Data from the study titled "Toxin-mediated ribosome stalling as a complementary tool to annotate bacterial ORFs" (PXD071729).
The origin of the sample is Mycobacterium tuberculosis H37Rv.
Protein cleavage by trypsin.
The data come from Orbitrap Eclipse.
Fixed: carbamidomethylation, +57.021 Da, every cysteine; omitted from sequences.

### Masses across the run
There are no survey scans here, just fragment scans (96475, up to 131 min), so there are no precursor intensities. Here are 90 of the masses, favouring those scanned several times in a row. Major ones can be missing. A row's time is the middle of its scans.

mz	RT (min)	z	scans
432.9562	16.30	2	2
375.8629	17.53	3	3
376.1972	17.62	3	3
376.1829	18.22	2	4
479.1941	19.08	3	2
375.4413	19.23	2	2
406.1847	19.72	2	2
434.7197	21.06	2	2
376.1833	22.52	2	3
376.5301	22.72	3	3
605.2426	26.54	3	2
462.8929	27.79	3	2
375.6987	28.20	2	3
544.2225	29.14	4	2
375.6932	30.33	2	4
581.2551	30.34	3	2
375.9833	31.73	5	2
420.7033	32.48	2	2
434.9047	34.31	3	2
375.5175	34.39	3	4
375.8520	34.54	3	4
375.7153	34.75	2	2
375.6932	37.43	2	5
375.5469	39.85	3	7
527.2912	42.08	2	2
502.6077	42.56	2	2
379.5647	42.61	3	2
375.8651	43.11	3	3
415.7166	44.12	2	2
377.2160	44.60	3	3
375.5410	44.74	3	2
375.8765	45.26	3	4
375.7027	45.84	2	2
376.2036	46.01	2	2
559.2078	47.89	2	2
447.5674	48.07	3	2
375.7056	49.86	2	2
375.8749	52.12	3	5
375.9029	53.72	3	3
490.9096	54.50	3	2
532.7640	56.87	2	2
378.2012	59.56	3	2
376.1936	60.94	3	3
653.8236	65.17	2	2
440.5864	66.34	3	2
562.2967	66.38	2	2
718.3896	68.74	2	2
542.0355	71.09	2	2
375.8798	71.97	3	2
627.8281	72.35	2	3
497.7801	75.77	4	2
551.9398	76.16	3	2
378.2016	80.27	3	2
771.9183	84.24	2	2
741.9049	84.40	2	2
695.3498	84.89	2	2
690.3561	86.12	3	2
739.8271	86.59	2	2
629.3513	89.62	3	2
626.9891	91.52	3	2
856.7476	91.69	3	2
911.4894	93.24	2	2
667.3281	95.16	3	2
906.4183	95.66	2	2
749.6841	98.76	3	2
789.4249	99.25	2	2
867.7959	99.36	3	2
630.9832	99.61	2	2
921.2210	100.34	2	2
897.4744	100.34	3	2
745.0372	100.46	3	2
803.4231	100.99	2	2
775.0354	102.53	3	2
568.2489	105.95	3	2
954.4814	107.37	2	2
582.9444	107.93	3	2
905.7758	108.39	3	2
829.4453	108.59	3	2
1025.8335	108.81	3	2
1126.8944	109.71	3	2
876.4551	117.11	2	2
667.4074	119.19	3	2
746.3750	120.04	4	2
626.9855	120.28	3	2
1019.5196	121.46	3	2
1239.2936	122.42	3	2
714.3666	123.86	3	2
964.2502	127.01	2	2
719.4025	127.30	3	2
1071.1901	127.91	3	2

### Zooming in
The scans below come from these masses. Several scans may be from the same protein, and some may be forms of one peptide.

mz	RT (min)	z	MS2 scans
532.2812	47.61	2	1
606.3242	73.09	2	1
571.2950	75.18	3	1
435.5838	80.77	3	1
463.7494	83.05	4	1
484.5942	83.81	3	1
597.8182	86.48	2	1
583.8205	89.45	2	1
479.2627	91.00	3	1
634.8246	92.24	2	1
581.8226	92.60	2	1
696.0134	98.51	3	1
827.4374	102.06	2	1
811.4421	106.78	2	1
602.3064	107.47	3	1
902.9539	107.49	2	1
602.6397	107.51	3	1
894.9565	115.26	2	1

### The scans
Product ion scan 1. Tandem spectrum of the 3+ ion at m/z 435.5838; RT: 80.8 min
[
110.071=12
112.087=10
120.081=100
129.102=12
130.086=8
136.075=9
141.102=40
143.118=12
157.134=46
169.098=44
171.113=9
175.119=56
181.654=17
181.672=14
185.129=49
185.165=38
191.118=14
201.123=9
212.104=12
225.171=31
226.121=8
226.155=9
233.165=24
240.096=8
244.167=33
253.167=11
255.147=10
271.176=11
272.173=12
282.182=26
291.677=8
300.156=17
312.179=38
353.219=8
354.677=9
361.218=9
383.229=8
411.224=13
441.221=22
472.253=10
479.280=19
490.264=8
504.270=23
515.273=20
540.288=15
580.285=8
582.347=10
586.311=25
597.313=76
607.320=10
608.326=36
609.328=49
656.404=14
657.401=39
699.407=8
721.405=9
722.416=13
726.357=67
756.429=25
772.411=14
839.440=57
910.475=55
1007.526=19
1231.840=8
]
Sequence: IALPALEGVEHR
P(correct): 99%
From: Possible epoxide hydrolase EphF (Epoxide hydratase) (Arene-oxide hydratase) (ephF, P96811)
Assignments: imm(H) 110.071 | imm(R-NH3) 112.087 | a2 157.134 | y1 175.119 | b2 185.129 | int. ALP 282.182 | int. LEG 300.156 | y2 312.179 | int. ALPA 353.219 | y6-H2O++ 354.677 | y7-H2O++ 411.224 | y3 441.221 | y9++ 504.270 | y4 540.288 | y5-NH3 580.285 | y5 597.313 | y6 726.357 | y7 839.440 | y8 910.475 | y9 1007.526

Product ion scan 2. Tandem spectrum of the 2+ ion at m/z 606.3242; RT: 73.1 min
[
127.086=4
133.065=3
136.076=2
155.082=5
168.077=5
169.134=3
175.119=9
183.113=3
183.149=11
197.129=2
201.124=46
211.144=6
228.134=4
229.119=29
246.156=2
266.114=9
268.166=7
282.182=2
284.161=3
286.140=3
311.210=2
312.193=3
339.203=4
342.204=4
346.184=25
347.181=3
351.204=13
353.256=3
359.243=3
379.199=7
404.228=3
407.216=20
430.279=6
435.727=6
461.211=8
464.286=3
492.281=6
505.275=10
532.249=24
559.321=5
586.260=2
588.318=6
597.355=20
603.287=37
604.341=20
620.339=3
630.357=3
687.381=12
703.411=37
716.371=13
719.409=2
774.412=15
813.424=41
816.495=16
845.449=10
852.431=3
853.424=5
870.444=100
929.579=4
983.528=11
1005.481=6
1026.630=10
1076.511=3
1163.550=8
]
Sequence: DLIGPLAADGNR
P(correct): 99%
From: Possible epoxide hydrolase EphF (Epoxide hydratase) (Arene-oxide hydratase) (ephF, P96811)
Assignments: int. GP-CO 127.086 | int. GP 155.082 | y1 175.119 | int. PL-CO 183.149 | a2 201.124 | int. PL 211.144 | b2 229.119 | int. IGP 268.166 | int. PLA 282.182 | int. GPLA 339.203 | b3 342.204 | y3 346.184 | y8++ 407.216 | y9++ 435.727 | y4 461.211 | y5 532.249 | y6-NH3 586.260 | y6 603.287 | y7 716.371 | y8 813.424 | y9-H2O 852.431 | y9-NH3 853.424 | y9 870.444 | y10 983.528
Probably mixed in: AGVMTPVSACASGAEAIAR (3+, m/z 606.97): b3 228.134 | y2 246.156 | y3 359.243 | y4 430.279 | y5 559.321 | y6 630.357 | y7 687.381 | y8 774.412 | y9 845.449 | y10 1005.481 | y11 1076.511 | y12 1163.550

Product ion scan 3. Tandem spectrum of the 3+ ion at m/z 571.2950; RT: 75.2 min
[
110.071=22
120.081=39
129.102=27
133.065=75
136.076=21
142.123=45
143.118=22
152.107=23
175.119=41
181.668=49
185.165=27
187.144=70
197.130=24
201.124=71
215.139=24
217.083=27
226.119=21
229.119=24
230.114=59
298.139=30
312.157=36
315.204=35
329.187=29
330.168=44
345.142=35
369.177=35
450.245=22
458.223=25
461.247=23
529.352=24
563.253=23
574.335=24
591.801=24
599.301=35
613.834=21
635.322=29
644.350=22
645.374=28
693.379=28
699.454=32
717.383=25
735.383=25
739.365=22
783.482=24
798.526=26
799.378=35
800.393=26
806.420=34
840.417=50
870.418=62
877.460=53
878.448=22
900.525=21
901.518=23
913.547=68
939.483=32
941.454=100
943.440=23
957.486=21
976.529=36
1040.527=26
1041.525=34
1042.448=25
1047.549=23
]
Sequence: LTDLSAAVAAAEHM[Oxidation]PAK
P(correct): 99%
From: Conserved protein (Rv3850, P96227)
Assignments: imm(H) 110.071 | y1-H2O 129.102 | a2 187.144 | b2-H2O 197.130 | y2-NH3 201.124 | b2 215.139 | int. SAA 230.114 | b3-H2O 312.157 | y3 315.204 | b3 330.168 | y12++ 591.801 | y5 599.301 | y13++ 635.322 | y7-CH4SO 735.383 | y7 799.378 | y8-CH4SO 806.420 | y8 870.418 | y9-CH4SO 877.460 | y9 941.454 | y10-CH4SO 976.529 | y10 1040.527 | y10 13C 1041.525

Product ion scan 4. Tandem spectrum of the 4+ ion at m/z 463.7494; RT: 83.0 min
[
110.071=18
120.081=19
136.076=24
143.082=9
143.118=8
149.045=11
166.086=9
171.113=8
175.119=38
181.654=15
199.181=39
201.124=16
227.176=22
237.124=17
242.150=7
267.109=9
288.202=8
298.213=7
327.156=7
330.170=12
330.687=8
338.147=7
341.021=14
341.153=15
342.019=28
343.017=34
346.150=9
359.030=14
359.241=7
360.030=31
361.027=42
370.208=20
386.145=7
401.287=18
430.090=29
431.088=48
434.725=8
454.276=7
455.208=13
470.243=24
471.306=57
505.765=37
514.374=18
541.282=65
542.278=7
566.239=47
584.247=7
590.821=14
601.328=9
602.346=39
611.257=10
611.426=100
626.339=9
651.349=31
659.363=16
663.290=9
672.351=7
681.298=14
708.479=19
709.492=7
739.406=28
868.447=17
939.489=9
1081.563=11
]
Against scan 3, this peptide measures about 140.11 Da heavier. Shared peaks include that scan's b3. Moved by the same mass: that scan's y5 to 739.406 (y6 here), y7 to 939.489 (y8 here), y9 to 1081.563 (y10 here).
Sequence: LTDLSAAVAAAEHMPAKR
P(correct): 99%
From: Conserved protein (Rv3850, P96227)
Assignments: imm(H) 110.071 | y1 175.119 | int. AAV 242.150 | b3 330.170 | int. AEH 338.147 | y6++ 370.208 | y7++ 434.725 | y4-NH3 454.276 | y8++ 470.243 | y4 471.306 | y9++ 505.765 | y10++ 541.282 | y11++ 590.821 | b6 601.328 | y5 602.346 | y12++ 626.339 | b7 672.351 | y6 739.406 | y7 868.447 | y8 939.489 | y10 1081.563
Probably mixed in: EPHYGPPPLLLR (3+, m/z 463.59): y2 288.202 | y3 401.287 | y4 514.374 | b5 584.247 | y5 611.426 | b6 681.298 | y6 708.479

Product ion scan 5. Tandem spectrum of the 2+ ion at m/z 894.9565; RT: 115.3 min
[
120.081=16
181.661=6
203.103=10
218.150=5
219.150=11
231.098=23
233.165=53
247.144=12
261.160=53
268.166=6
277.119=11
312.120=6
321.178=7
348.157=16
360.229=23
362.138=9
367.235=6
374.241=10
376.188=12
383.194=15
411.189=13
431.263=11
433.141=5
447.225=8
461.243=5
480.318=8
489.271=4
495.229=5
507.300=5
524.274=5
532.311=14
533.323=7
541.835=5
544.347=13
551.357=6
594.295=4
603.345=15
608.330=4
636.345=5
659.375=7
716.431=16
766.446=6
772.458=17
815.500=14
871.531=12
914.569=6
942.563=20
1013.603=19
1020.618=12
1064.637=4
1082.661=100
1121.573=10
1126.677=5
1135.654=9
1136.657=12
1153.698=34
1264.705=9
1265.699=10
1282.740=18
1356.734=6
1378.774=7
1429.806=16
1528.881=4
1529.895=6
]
Sequence: TEMADDLAAVLDGLGVAK
P(correct): 99%
From: Possible epoxide hydrolase EphF (Epoxide hydratase) (Arene-oxide hydratase) (ephF, P96811)
Assignments: a2 203.103 | y2 218.150 | b2 231.098 | b3 362.138 | y4 374.241 | y11++ 507.300 | y6 544.347 | y7 659.375 | y8 772.458 | y9 871.531 | y10 942.563 | y11 1013.603 | y12 1126.677 | y14 1356.734
Probably mixed in: FIVFEAPAVVLATGGIGK (2+, m/z 895.02): b2 261.160 | b3 360.229 | y5 431.263 | y6 532.311 | y7 603.345 | b5 636.345 | y8 716.431 | y9 815.500 | y10 914.569 | y12 1082.661 | y13 1153.698 | y14 1282.740 | y15 1429.806 | y16 1528.881

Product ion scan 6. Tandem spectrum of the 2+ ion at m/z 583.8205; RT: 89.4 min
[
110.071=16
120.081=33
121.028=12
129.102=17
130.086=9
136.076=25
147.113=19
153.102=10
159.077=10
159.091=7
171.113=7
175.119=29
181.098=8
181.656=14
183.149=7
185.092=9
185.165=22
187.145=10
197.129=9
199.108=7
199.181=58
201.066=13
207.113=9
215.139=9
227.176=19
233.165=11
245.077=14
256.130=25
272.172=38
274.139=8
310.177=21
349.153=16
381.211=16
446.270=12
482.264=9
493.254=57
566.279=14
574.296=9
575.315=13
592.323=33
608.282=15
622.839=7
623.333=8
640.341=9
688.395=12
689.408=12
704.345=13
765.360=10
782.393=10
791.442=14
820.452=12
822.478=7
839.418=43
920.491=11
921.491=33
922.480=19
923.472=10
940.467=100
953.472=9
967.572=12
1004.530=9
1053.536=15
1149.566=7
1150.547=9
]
Sequence: LLTGW[Trp->Kynurenin]VGGGFR
P(correct): 90%
From: Possible epoxide hydrolase EphF (Epoxide hydratase) (Arene-oxide hydratase) (ephF, P96811)
Assignments: imm(F) 120.081 | imm(W) 159.091 | y1 175.119 | a2 199.181 | b2 227.176 | int. TGW[Trp->Kynurenin] 349.153 | y5 493.254 | b5 575.315 | y6 592.323 | y7-NH3 765.360 | y7 782.393 | y8 839.418 | y9 940.467

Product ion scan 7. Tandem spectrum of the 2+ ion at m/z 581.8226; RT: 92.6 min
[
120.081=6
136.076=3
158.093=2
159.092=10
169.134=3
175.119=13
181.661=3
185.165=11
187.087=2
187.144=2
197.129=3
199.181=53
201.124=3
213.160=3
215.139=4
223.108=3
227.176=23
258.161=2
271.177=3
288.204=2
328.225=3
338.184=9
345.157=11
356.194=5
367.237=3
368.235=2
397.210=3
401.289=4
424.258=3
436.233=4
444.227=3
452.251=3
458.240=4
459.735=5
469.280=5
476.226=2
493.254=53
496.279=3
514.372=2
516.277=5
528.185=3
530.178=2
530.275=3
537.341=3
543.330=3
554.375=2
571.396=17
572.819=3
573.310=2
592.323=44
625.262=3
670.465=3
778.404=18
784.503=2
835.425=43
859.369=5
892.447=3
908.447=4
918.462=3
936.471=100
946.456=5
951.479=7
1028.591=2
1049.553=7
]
Relative to scan 6, this peptide measures about 4.00 Da lighter. Shared peaks include that scan's b2, y1, y5 and y6. Moved by the same mass: scan 6's y7 to 778.404, y8 to 835.425, y9 to 936.471.
Sequence: LLTGWVGGGFR
P(correct): 99%
From: Possible epoxide hydrolase EphF (Epoxide hydratase) (Arene-oxide hydratase) (ephF, P96811)
Assignments: imm(F) 120.081 | y1-NH3 158.093 | imm(W) 159.092 | y1 175.119 | int. LT-CO 187.144 | int. LT-H2O 197.129 | a2 199.181 | int. LT 215.139 | b2 227.176 | b3 328.225 | int. TGW 345.157 | b4-H2O 367.237 | y4 436.233 | int. TGWV 444.227 | int. LTGW 458.240 | y9-H2O++ 459.735 | y5-NH3 476.226 | y5 493.254 | y10-H2O++ 516.277 | prec-H2O++ 572.819 | prec-NH3++ 573.310 | y6 592.323 | y7 778.404 | y8 835.425 | y9-H2O 918.462 | y9 936.471 | y10 1049.553

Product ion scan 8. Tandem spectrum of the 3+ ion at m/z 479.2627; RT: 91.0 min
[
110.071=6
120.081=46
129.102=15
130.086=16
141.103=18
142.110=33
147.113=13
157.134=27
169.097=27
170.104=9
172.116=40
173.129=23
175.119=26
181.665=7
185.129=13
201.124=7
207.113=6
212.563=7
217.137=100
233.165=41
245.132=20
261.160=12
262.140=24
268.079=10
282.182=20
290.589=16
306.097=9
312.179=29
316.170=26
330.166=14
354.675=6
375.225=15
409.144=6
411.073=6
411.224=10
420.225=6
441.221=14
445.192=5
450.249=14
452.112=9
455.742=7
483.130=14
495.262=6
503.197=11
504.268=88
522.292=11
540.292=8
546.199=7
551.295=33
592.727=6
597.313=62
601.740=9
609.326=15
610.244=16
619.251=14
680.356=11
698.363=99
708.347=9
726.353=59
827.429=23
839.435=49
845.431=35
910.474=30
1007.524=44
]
Compared with scan 1, this peptide measures about 131.04 Da heavier. Shared peaks include scan 1's y3, y4, y5, y6, y7, y8, y9 and y9++. Moved by the same mass: scan 1's b2 to 316.170 (b3 here).
Sequence: MIALPALEGVEHR
P(correct): 99%
From: Possible epoxide hydrolase EphF (Epoxide hydratase) (Arene-oxide hydratase) (ephF, P96811)
Assignments: imm(H) 110.071 | int. PA-CO 141.103 | int. IA-CO 157.134 | int. PA 169.097 | y1 175.119 | int. IA 185.129 | a2 217.137 | b2 245.132 | int. ALP 282.182 | y2 312.179 | b3 316.170 | y6-H2O++ 354.675 | int. PALE 411.224 | y7++ 420.225 | y3 441.221 | y8++ 455.742 | y9-H2O++ 495.262 | y9++ 504.268 | y4 540.292 | y5 597.313 | y6-H2O 708.347 | y6 726.353 | y7 839.435 | y8 910.474 | y9 1007.524
Probably mixed in: IFFTGAFR (2+, m/z 479.76): b2 261.160 | y4 450.249 | y5 551.295 | y6 698.363 | y7 845.431

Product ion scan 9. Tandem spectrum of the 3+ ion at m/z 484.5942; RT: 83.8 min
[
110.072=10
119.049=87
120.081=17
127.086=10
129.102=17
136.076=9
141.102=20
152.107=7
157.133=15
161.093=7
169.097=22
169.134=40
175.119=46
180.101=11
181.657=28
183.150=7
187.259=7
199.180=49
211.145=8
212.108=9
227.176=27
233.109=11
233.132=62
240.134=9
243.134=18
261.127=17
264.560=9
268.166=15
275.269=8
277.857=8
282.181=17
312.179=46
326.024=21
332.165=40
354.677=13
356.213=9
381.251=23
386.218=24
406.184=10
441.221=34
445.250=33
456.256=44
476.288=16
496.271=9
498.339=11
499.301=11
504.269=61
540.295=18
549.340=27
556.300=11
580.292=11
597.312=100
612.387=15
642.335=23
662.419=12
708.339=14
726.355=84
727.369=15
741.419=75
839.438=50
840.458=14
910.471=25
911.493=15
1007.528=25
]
Relative to scan 8, the neutral mass is about 15.99 Da heavier. Recurring here: scan 8's y3, y4, y5, y6, y7, y8, y9 and y9++. Moved by the same mass: scan 8's b2 to 261.127, b3 to 332.165.
Sequence: M[Oxidation]IALPALEGVEHR
P(correct): 99%
From: Possible epoxide hydrolase EphF (Epoxide hydratase) (Arene-oxide hydratase) (ephF, P96811)
Assignments: imm(H) 110.072 | int. PA-CO 141.102 | int. PA 169.097 | y1 175.119 | int. LP-CO 183.150 | int. LP 211.145 | y3-H2O++ 212.108 | a2 233.132 | int. LE 243.134 | b2 261.127 | b3-CH4SO 268.166 | int. ALP 282.181 | y2 312.179 | b3 332.165 | y6-H2O++ 354.677 | b4-CH4SO 381.251 | y3 441.221 | b4 445.250 | y9++ 504.269 | y4 540.295 | b6-CH4SO 549.340 | y5-NH3 580.292 | y5 597.312 | y6-H2O 708.339 | y6 726.355 | y7 839.438 | y8 910.471 | y9 1007.528

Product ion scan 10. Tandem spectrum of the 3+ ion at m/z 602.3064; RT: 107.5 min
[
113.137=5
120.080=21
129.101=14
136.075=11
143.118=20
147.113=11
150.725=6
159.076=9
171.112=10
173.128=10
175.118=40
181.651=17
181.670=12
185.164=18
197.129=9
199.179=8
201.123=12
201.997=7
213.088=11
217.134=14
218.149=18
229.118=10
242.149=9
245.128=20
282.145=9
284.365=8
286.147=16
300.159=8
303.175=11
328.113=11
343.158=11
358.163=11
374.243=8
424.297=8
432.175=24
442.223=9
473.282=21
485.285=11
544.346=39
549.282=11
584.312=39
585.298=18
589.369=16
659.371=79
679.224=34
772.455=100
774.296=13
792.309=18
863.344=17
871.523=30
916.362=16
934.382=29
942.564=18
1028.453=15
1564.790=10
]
Against scan 5, the neutral mass is about 16.00 Da heavier. Shared peaks include that scan's y2, y4, y6, y7, y8, y9 and y10.
Sequence: TEM[Oxidation]ADDLAAVLDGLGVAK
P(correct): 99%
From: Possible epoxide hydrolase EphF (Epoxide hydratase) (Arene-oxide hydratase) (ephF, P96811)
Assignments: y1-H2O 129.101 | int. AV-CO 143.118 | y1 147.113 | int. AV 171.112 | y2-NH3 201.123 | b2-H2O 213.088 | y2 218.149 | int. DL 229.118 | int. AAV 242.149 | int. DGLG 343.158 | y4 374.243 | y6 544.346 | y7 659.371 | b6 679.224 | y8 772.455 | b7-H2O 774.296 | b7 792.309 | b8 863.344 | y9 871.523 | b9-H2O 916.362 | b9 934.382 | y10 942.564

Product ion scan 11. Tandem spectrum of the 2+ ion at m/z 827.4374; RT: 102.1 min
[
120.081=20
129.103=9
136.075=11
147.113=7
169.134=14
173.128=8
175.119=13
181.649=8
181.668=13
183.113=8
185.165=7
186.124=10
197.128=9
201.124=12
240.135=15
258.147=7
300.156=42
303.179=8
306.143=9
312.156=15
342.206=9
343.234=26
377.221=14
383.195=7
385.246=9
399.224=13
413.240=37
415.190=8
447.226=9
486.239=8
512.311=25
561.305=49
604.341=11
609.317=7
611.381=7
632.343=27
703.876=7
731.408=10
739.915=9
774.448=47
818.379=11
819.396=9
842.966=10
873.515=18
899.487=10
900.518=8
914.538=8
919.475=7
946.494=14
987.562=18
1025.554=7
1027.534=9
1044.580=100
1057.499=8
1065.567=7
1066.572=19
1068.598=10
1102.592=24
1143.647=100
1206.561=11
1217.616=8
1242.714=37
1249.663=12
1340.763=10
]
Sequence: VTGFFGVNTVAPW[Dioxidation]VK
P(correct): 85%
From: Possible epoxide hydrolase EphF (Epoxide hydratase) (Arene-oxide hydratase) (ephF, P96811)
Assignments: imm(F) 120.081 | y1-H2O 129.103 | y1 147.113 | a2 173.128 | b2-H2O 183.113 | b2 201.124 | b3-H2O 240.135 | b3 258.147 | int. TGF 306.143 | y3-NH3 447.226 | int. VAPW[Dioxidation] 486.239 | y4 561.305 | y5 632.343 | y6 731.408 | y8 946.494 | y10 1102.592 | y11 1249.663

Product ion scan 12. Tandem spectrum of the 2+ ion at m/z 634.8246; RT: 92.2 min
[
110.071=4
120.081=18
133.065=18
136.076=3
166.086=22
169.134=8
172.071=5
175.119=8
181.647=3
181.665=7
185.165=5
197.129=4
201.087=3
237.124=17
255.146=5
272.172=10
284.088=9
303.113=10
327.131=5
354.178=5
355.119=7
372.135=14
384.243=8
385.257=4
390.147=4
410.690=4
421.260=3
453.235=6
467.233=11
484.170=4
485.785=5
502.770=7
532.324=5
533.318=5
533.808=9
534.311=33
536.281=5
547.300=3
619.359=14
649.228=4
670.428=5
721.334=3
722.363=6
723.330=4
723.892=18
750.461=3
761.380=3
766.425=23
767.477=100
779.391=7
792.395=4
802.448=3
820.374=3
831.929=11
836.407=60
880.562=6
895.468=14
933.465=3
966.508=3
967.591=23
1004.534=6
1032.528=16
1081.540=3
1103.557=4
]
Sequence: LVAHDWGGPVAF
P(correct): 99%
From: Possible epoxide hydrolase EphF (Epoxide hydratase) (Arene-oxide hydratase) (ephF, P96811)
Assignments: imm(H) 110.071 | imm(F) 120.081 | y1 166.086 | a2 185.165 | y2 237.124 | b4 421.260 | b9++ 467.233 | b5 536.281 | b6 722.363 | b7-H2O 761.380 | b7 779.391 | b8 836.407 | b9 933.465 | a10 1004.534 | b10 1032.528 | b11 1103.557

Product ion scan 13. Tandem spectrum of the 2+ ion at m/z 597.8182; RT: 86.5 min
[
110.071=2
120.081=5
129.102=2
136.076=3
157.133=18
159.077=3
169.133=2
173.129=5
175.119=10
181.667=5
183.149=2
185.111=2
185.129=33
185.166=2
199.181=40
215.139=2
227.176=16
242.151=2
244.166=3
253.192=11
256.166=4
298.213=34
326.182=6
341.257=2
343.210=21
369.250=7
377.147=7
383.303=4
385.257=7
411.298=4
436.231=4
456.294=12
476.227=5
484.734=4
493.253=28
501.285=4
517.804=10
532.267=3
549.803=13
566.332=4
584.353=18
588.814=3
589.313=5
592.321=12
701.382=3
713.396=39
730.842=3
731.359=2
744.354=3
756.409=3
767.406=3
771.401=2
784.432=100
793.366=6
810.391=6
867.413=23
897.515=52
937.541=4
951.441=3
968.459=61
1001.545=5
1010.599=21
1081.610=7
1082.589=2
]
Relative to scan 7, this peptide measures about 31.99 Da heavier. The peaks in common include that scan's b2, y1, y4, y5 and y6. Moved by the same mass: scan 7's y7 to 810.391, y8 to 867.413, y9 to 968.459.
Sequence: LLTGW[Dioxidation]VGGGFR
P(correct): 90%
From: Possible epoxide hydrolase EphF (Epoxide hydratase) (Arene-oxide hydratase) (ephF, P96811)
Assignments: imm(F) 120.081 | y1 175.119 | a2 199.181 | b2 227.176 | int. TGW[Dioxidation] 377.147 | y4 436.231 | y5-NH3 476.227 | y9++ 484.734 | y5 493.253 | y10-H2O++ 532.267 | prec-H2O++ 588.814 | y6 592.321 | y7-NH3 793.366 | y7 810.391 | y8 867.413 | y9-NH3 951.441 | y9 968.459

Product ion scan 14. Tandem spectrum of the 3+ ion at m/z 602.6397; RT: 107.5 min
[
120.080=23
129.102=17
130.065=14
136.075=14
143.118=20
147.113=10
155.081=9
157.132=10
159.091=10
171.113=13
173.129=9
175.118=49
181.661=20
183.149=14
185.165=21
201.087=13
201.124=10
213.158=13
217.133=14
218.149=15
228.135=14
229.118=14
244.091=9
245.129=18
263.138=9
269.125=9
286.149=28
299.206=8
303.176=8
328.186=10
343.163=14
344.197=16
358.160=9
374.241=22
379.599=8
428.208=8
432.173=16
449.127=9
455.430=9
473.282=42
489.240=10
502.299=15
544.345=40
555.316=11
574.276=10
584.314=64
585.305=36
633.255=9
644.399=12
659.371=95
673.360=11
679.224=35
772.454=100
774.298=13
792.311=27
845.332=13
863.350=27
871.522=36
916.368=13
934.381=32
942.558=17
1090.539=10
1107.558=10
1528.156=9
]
Sequence: TEM[Oxidation]ADDLAAVLDGLGVAK isolated at M+1
P(correct): 99%
From: Possible epoxide hydrolase EphF (Epoxide hydratase) (Arene-oxide hydratase) (ephF, P96811)
Assignments: y1-H2O 129.102 | int. AV-CO 143.118 | y1 147.113 | int. AV 171.113 | int. VL-CO 185.165 | y2-NH3 201.124 | int. VL 213.158 | y2 218.149 | int. GLG 228.135 | int. DL 229.118 | y3-H2O 299.206 | int. VLD 328.186 | int. DGLG 343.163 | y4 374.241 | y6 544.345 | y7 659.371 | b6 679.224 | y8 772.454 | b7-H2O 774.298 | b7 792.311 | b8-H2O 845.332 | b8 863.350 | y9 871.522 | b9-H2O 916.368 | b9 934.381 | y10 942.558

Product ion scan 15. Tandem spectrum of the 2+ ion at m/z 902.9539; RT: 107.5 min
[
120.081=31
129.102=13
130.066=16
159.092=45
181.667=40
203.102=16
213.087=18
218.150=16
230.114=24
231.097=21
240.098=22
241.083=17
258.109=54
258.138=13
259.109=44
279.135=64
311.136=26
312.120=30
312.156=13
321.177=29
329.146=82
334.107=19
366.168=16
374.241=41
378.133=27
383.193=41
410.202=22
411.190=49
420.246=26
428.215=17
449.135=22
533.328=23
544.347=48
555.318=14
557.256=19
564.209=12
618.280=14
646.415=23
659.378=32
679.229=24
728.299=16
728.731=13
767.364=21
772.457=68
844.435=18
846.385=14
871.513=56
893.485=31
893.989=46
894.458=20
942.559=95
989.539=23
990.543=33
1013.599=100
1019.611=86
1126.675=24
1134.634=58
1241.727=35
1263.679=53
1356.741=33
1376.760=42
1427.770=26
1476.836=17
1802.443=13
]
Same neutral mass as scan 10, in a different charge state and at about the same time. Shared peaks include scan 10's b6, y2, y4, y6, y7, y8, y9 and y10.
Sequence: TEM[Oxidation]ADDLAAVLDGLGVAK
P(correct): 99%
From: Possible epoxide hydrolase EphF (Epoxide hydratase) (Arene-oxide hydratase) (ephF, P96811)
Assignments: y1-H2O 129.102 | a2 203.102 | b2-H2O 213.087 | y2 218.150 | b2 231.097 | int. M[Oxidation]AD 334.107 | y4 374.241 | b3 378.133 | int. M[Oxidation]ADD 449.135 | y6 544.347 | y7 659.378 | b6 679.229 | y8 772.457 | y9 871.513 | y10 942.559 | y11 1013.599 | y12 1126.675 | y13 1241.727 | y14 1356.741 | y15 1427.770
Probably mixed in: QEAVLEDPYILLVSSK (2+, m/z 902.49): b2 258.109 | y3 321.177 | b3 329.146 | y4 420.246 | b4 428.215 | y5 533.328 | y6 646.415 | y9 1019.611 | y10 1134.634 | y11 1263.679 | y12 1376.760

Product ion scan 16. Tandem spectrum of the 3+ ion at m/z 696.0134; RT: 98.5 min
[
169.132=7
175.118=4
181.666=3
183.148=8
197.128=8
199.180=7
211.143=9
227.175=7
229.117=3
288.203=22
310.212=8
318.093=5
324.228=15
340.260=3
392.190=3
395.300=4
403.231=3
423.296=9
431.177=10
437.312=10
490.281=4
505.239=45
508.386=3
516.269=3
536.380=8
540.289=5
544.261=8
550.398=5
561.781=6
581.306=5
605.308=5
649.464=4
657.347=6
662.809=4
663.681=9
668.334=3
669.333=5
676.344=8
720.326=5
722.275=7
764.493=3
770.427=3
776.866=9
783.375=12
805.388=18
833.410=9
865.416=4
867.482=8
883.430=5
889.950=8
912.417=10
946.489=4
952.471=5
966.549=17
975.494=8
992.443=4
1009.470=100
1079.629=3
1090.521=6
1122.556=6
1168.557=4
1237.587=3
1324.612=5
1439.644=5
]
Sequence: TAHSAISSQLDGIEADLMAR
P(correct): 99%
From: Conserved protein (Rv3850, P96227)
Assignments: y1 175.118 | y4 490.281 | b6 581.306 | y5 605.308 | b7 668.334 | y6 676.344 | y7 805.388 | b9-H2O 865.416 | b9 883.430 | y9 975.494 | y10 1090.521 | b12 1168.557
Probably mixed in: VPLLLLDSDIPENEHDLR (3+, m/z 696.70): b2 197.128 | y2 288.203 | b3 310.212 | y3 403.231 | b4 423.296 | b5 536.380 | y4 540.289 | b6 649.464 | y5 669.333 | b7 764.493 | y6 783.375 | y7 912.417 | b9 966.549 | y8 1009.470 | b10 1079.629 | y9 1122.556 | y10 1237.587 | y11 1324.612 | y12 1439.644

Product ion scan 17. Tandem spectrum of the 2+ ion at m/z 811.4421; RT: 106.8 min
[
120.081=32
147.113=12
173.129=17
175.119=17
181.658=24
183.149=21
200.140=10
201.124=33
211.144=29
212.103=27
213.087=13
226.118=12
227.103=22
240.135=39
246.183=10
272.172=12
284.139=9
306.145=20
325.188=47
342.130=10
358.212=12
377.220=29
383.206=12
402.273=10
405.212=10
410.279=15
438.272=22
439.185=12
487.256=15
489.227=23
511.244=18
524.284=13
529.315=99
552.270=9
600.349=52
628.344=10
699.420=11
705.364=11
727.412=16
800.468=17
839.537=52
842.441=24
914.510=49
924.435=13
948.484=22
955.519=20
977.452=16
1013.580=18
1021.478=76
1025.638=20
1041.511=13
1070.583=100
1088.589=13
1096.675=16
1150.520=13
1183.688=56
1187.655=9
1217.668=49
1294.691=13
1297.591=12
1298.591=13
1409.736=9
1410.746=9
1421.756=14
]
Compared with scan 11, the neutral mass is about 31.99 Da lighter. Shared peaks include scan 11's b2 and y1. Moved by the same mass: scan 11's y4 to 529.315, y5 to 600.349, y6 to 699.420, y8 to 914.510, y11 to 1217.668.
Sequence: VTGFFGVNTVAPWVK
P(correct): 99%
From: Possible epoxide hydrolase EphF (Epoxide hydratase) (Arene-oxide hydratase) (ephF, P96811)
Assignments: imm(F) 120.081 | y1 147.113 | a2 173.129 | b2 201.124 | b3-H2O 240.135 | y2 246.183 | int. TGF 306.145 | a4 377.220 | int. PWV 383.206 | b4 405.212 | y4 529.315 | y5 600.349 | y6 699.420 | y7 800.468 | y8 914.510 | y9 1013.580 | y11 1217.668 | y13 1421.756
Probably mixed in: LPNISASVPQLVAAIK (2+, m/z 810.99): b2 211.144 | b3 325.188 | y4 402.273 | b4 438.272 | y8 839.537 | y10 1025.638 | y11 1096.675

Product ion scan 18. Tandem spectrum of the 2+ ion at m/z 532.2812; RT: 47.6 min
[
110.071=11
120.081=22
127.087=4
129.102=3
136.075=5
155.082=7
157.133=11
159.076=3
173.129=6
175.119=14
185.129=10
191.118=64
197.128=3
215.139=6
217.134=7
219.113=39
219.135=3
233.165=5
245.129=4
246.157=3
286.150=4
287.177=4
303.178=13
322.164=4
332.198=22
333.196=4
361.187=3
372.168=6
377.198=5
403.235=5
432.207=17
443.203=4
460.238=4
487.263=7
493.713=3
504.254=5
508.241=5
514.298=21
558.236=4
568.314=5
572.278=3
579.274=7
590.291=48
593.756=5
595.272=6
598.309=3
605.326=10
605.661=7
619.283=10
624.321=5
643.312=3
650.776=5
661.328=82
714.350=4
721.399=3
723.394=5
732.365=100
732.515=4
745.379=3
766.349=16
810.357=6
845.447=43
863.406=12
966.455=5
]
Sequence: AFLAAGTEQR
P(correct): 99%
From: Possible epoxide hydrolase EphF (Epoxide hydratase) (Arene-oxide hydratase) (ephF, P96811)
Assignments: imm(F) 120.081 | int. LA-CO 157.133 | int. GT 159.076 | y1 175.119 | int. LA 185.129 | a2 191.118 | b2 219.113 | y2-NH3 286.150 | y2 303.178 | y6-H2O++ 322.164 | b3 332.198 | b4 403.235 | y5-H2O 572.278 | y5 590.291 | y6-H2O 643.312 | y6 661.328 | y7-H2O 714.350 | y7 732.365 | y8 845.447

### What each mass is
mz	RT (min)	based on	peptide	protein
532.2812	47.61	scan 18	AFLAAGTEQR	ephF
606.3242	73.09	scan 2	DLIGPLAADGNR	ephF
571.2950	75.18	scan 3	LTDLSAAVAAAEHM[Oxidation]PAK	Conserved protein (P96227)
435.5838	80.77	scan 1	IALPALEGVEHR	ephF
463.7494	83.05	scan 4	LTDLSAAVAAAEHMPAKR	Conserved protein (P96227)
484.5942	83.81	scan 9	M[Oxidation]IALPALEGVEHR	ephF
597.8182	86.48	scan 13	LLTGW[Dioxidation]VGGGFR	ephF
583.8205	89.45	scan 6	LLTGW[Trp->Kynurenin]VGGGFR	ephF
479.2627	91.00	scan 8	MIALPALEGVEHR	ephF
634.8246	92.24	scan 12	LVAHDWGGPVAF	ephF
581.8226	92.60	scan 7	LLTGWVGGGFR	ephF
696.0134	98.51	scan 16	TAHSAISSQLDGIEADLMAR	Conserved protein (P96227)
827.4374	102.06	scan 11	VTGFFGVNTVAPW[Dioxidation]VK	ephF
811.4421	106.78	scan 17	VTGFFGVNTVAPWVK	ephF
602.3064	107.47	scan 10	TEM[Oxidation]ADDLAAVLDGLGVAK	ephF
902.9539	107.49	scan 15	TEM[Oxidation]ADDLAAVLDGLGVAK	ephF
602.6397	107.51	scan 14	TEM[Oxidation]ADDLAAVLDGLGVAK isolated at M+1	ephF
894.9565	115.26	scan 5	TEMADDLAAVLDGLGVAK	ephF

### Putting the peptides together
- Scans 1, 2, 5, 6, 7, 8, 9, 10, 11, 12, 13, 14, 15, 17 and 18: 8 peptides of Possible epoxide hydrolase EphF (Epoxide hydratase) (Arene-oxide hydratase) (ephF, P96811). These scans cover residues 1-13, 51-62, 84-101, 104-115, 125-139, 177-187 and 290-299 of its 300 residues.
- Scans 3, 4 and 16: 3 peptides of Conserved protein (Rv3850, P96227). These scans cover residues 175-192 and 195-214 of its 218 residues.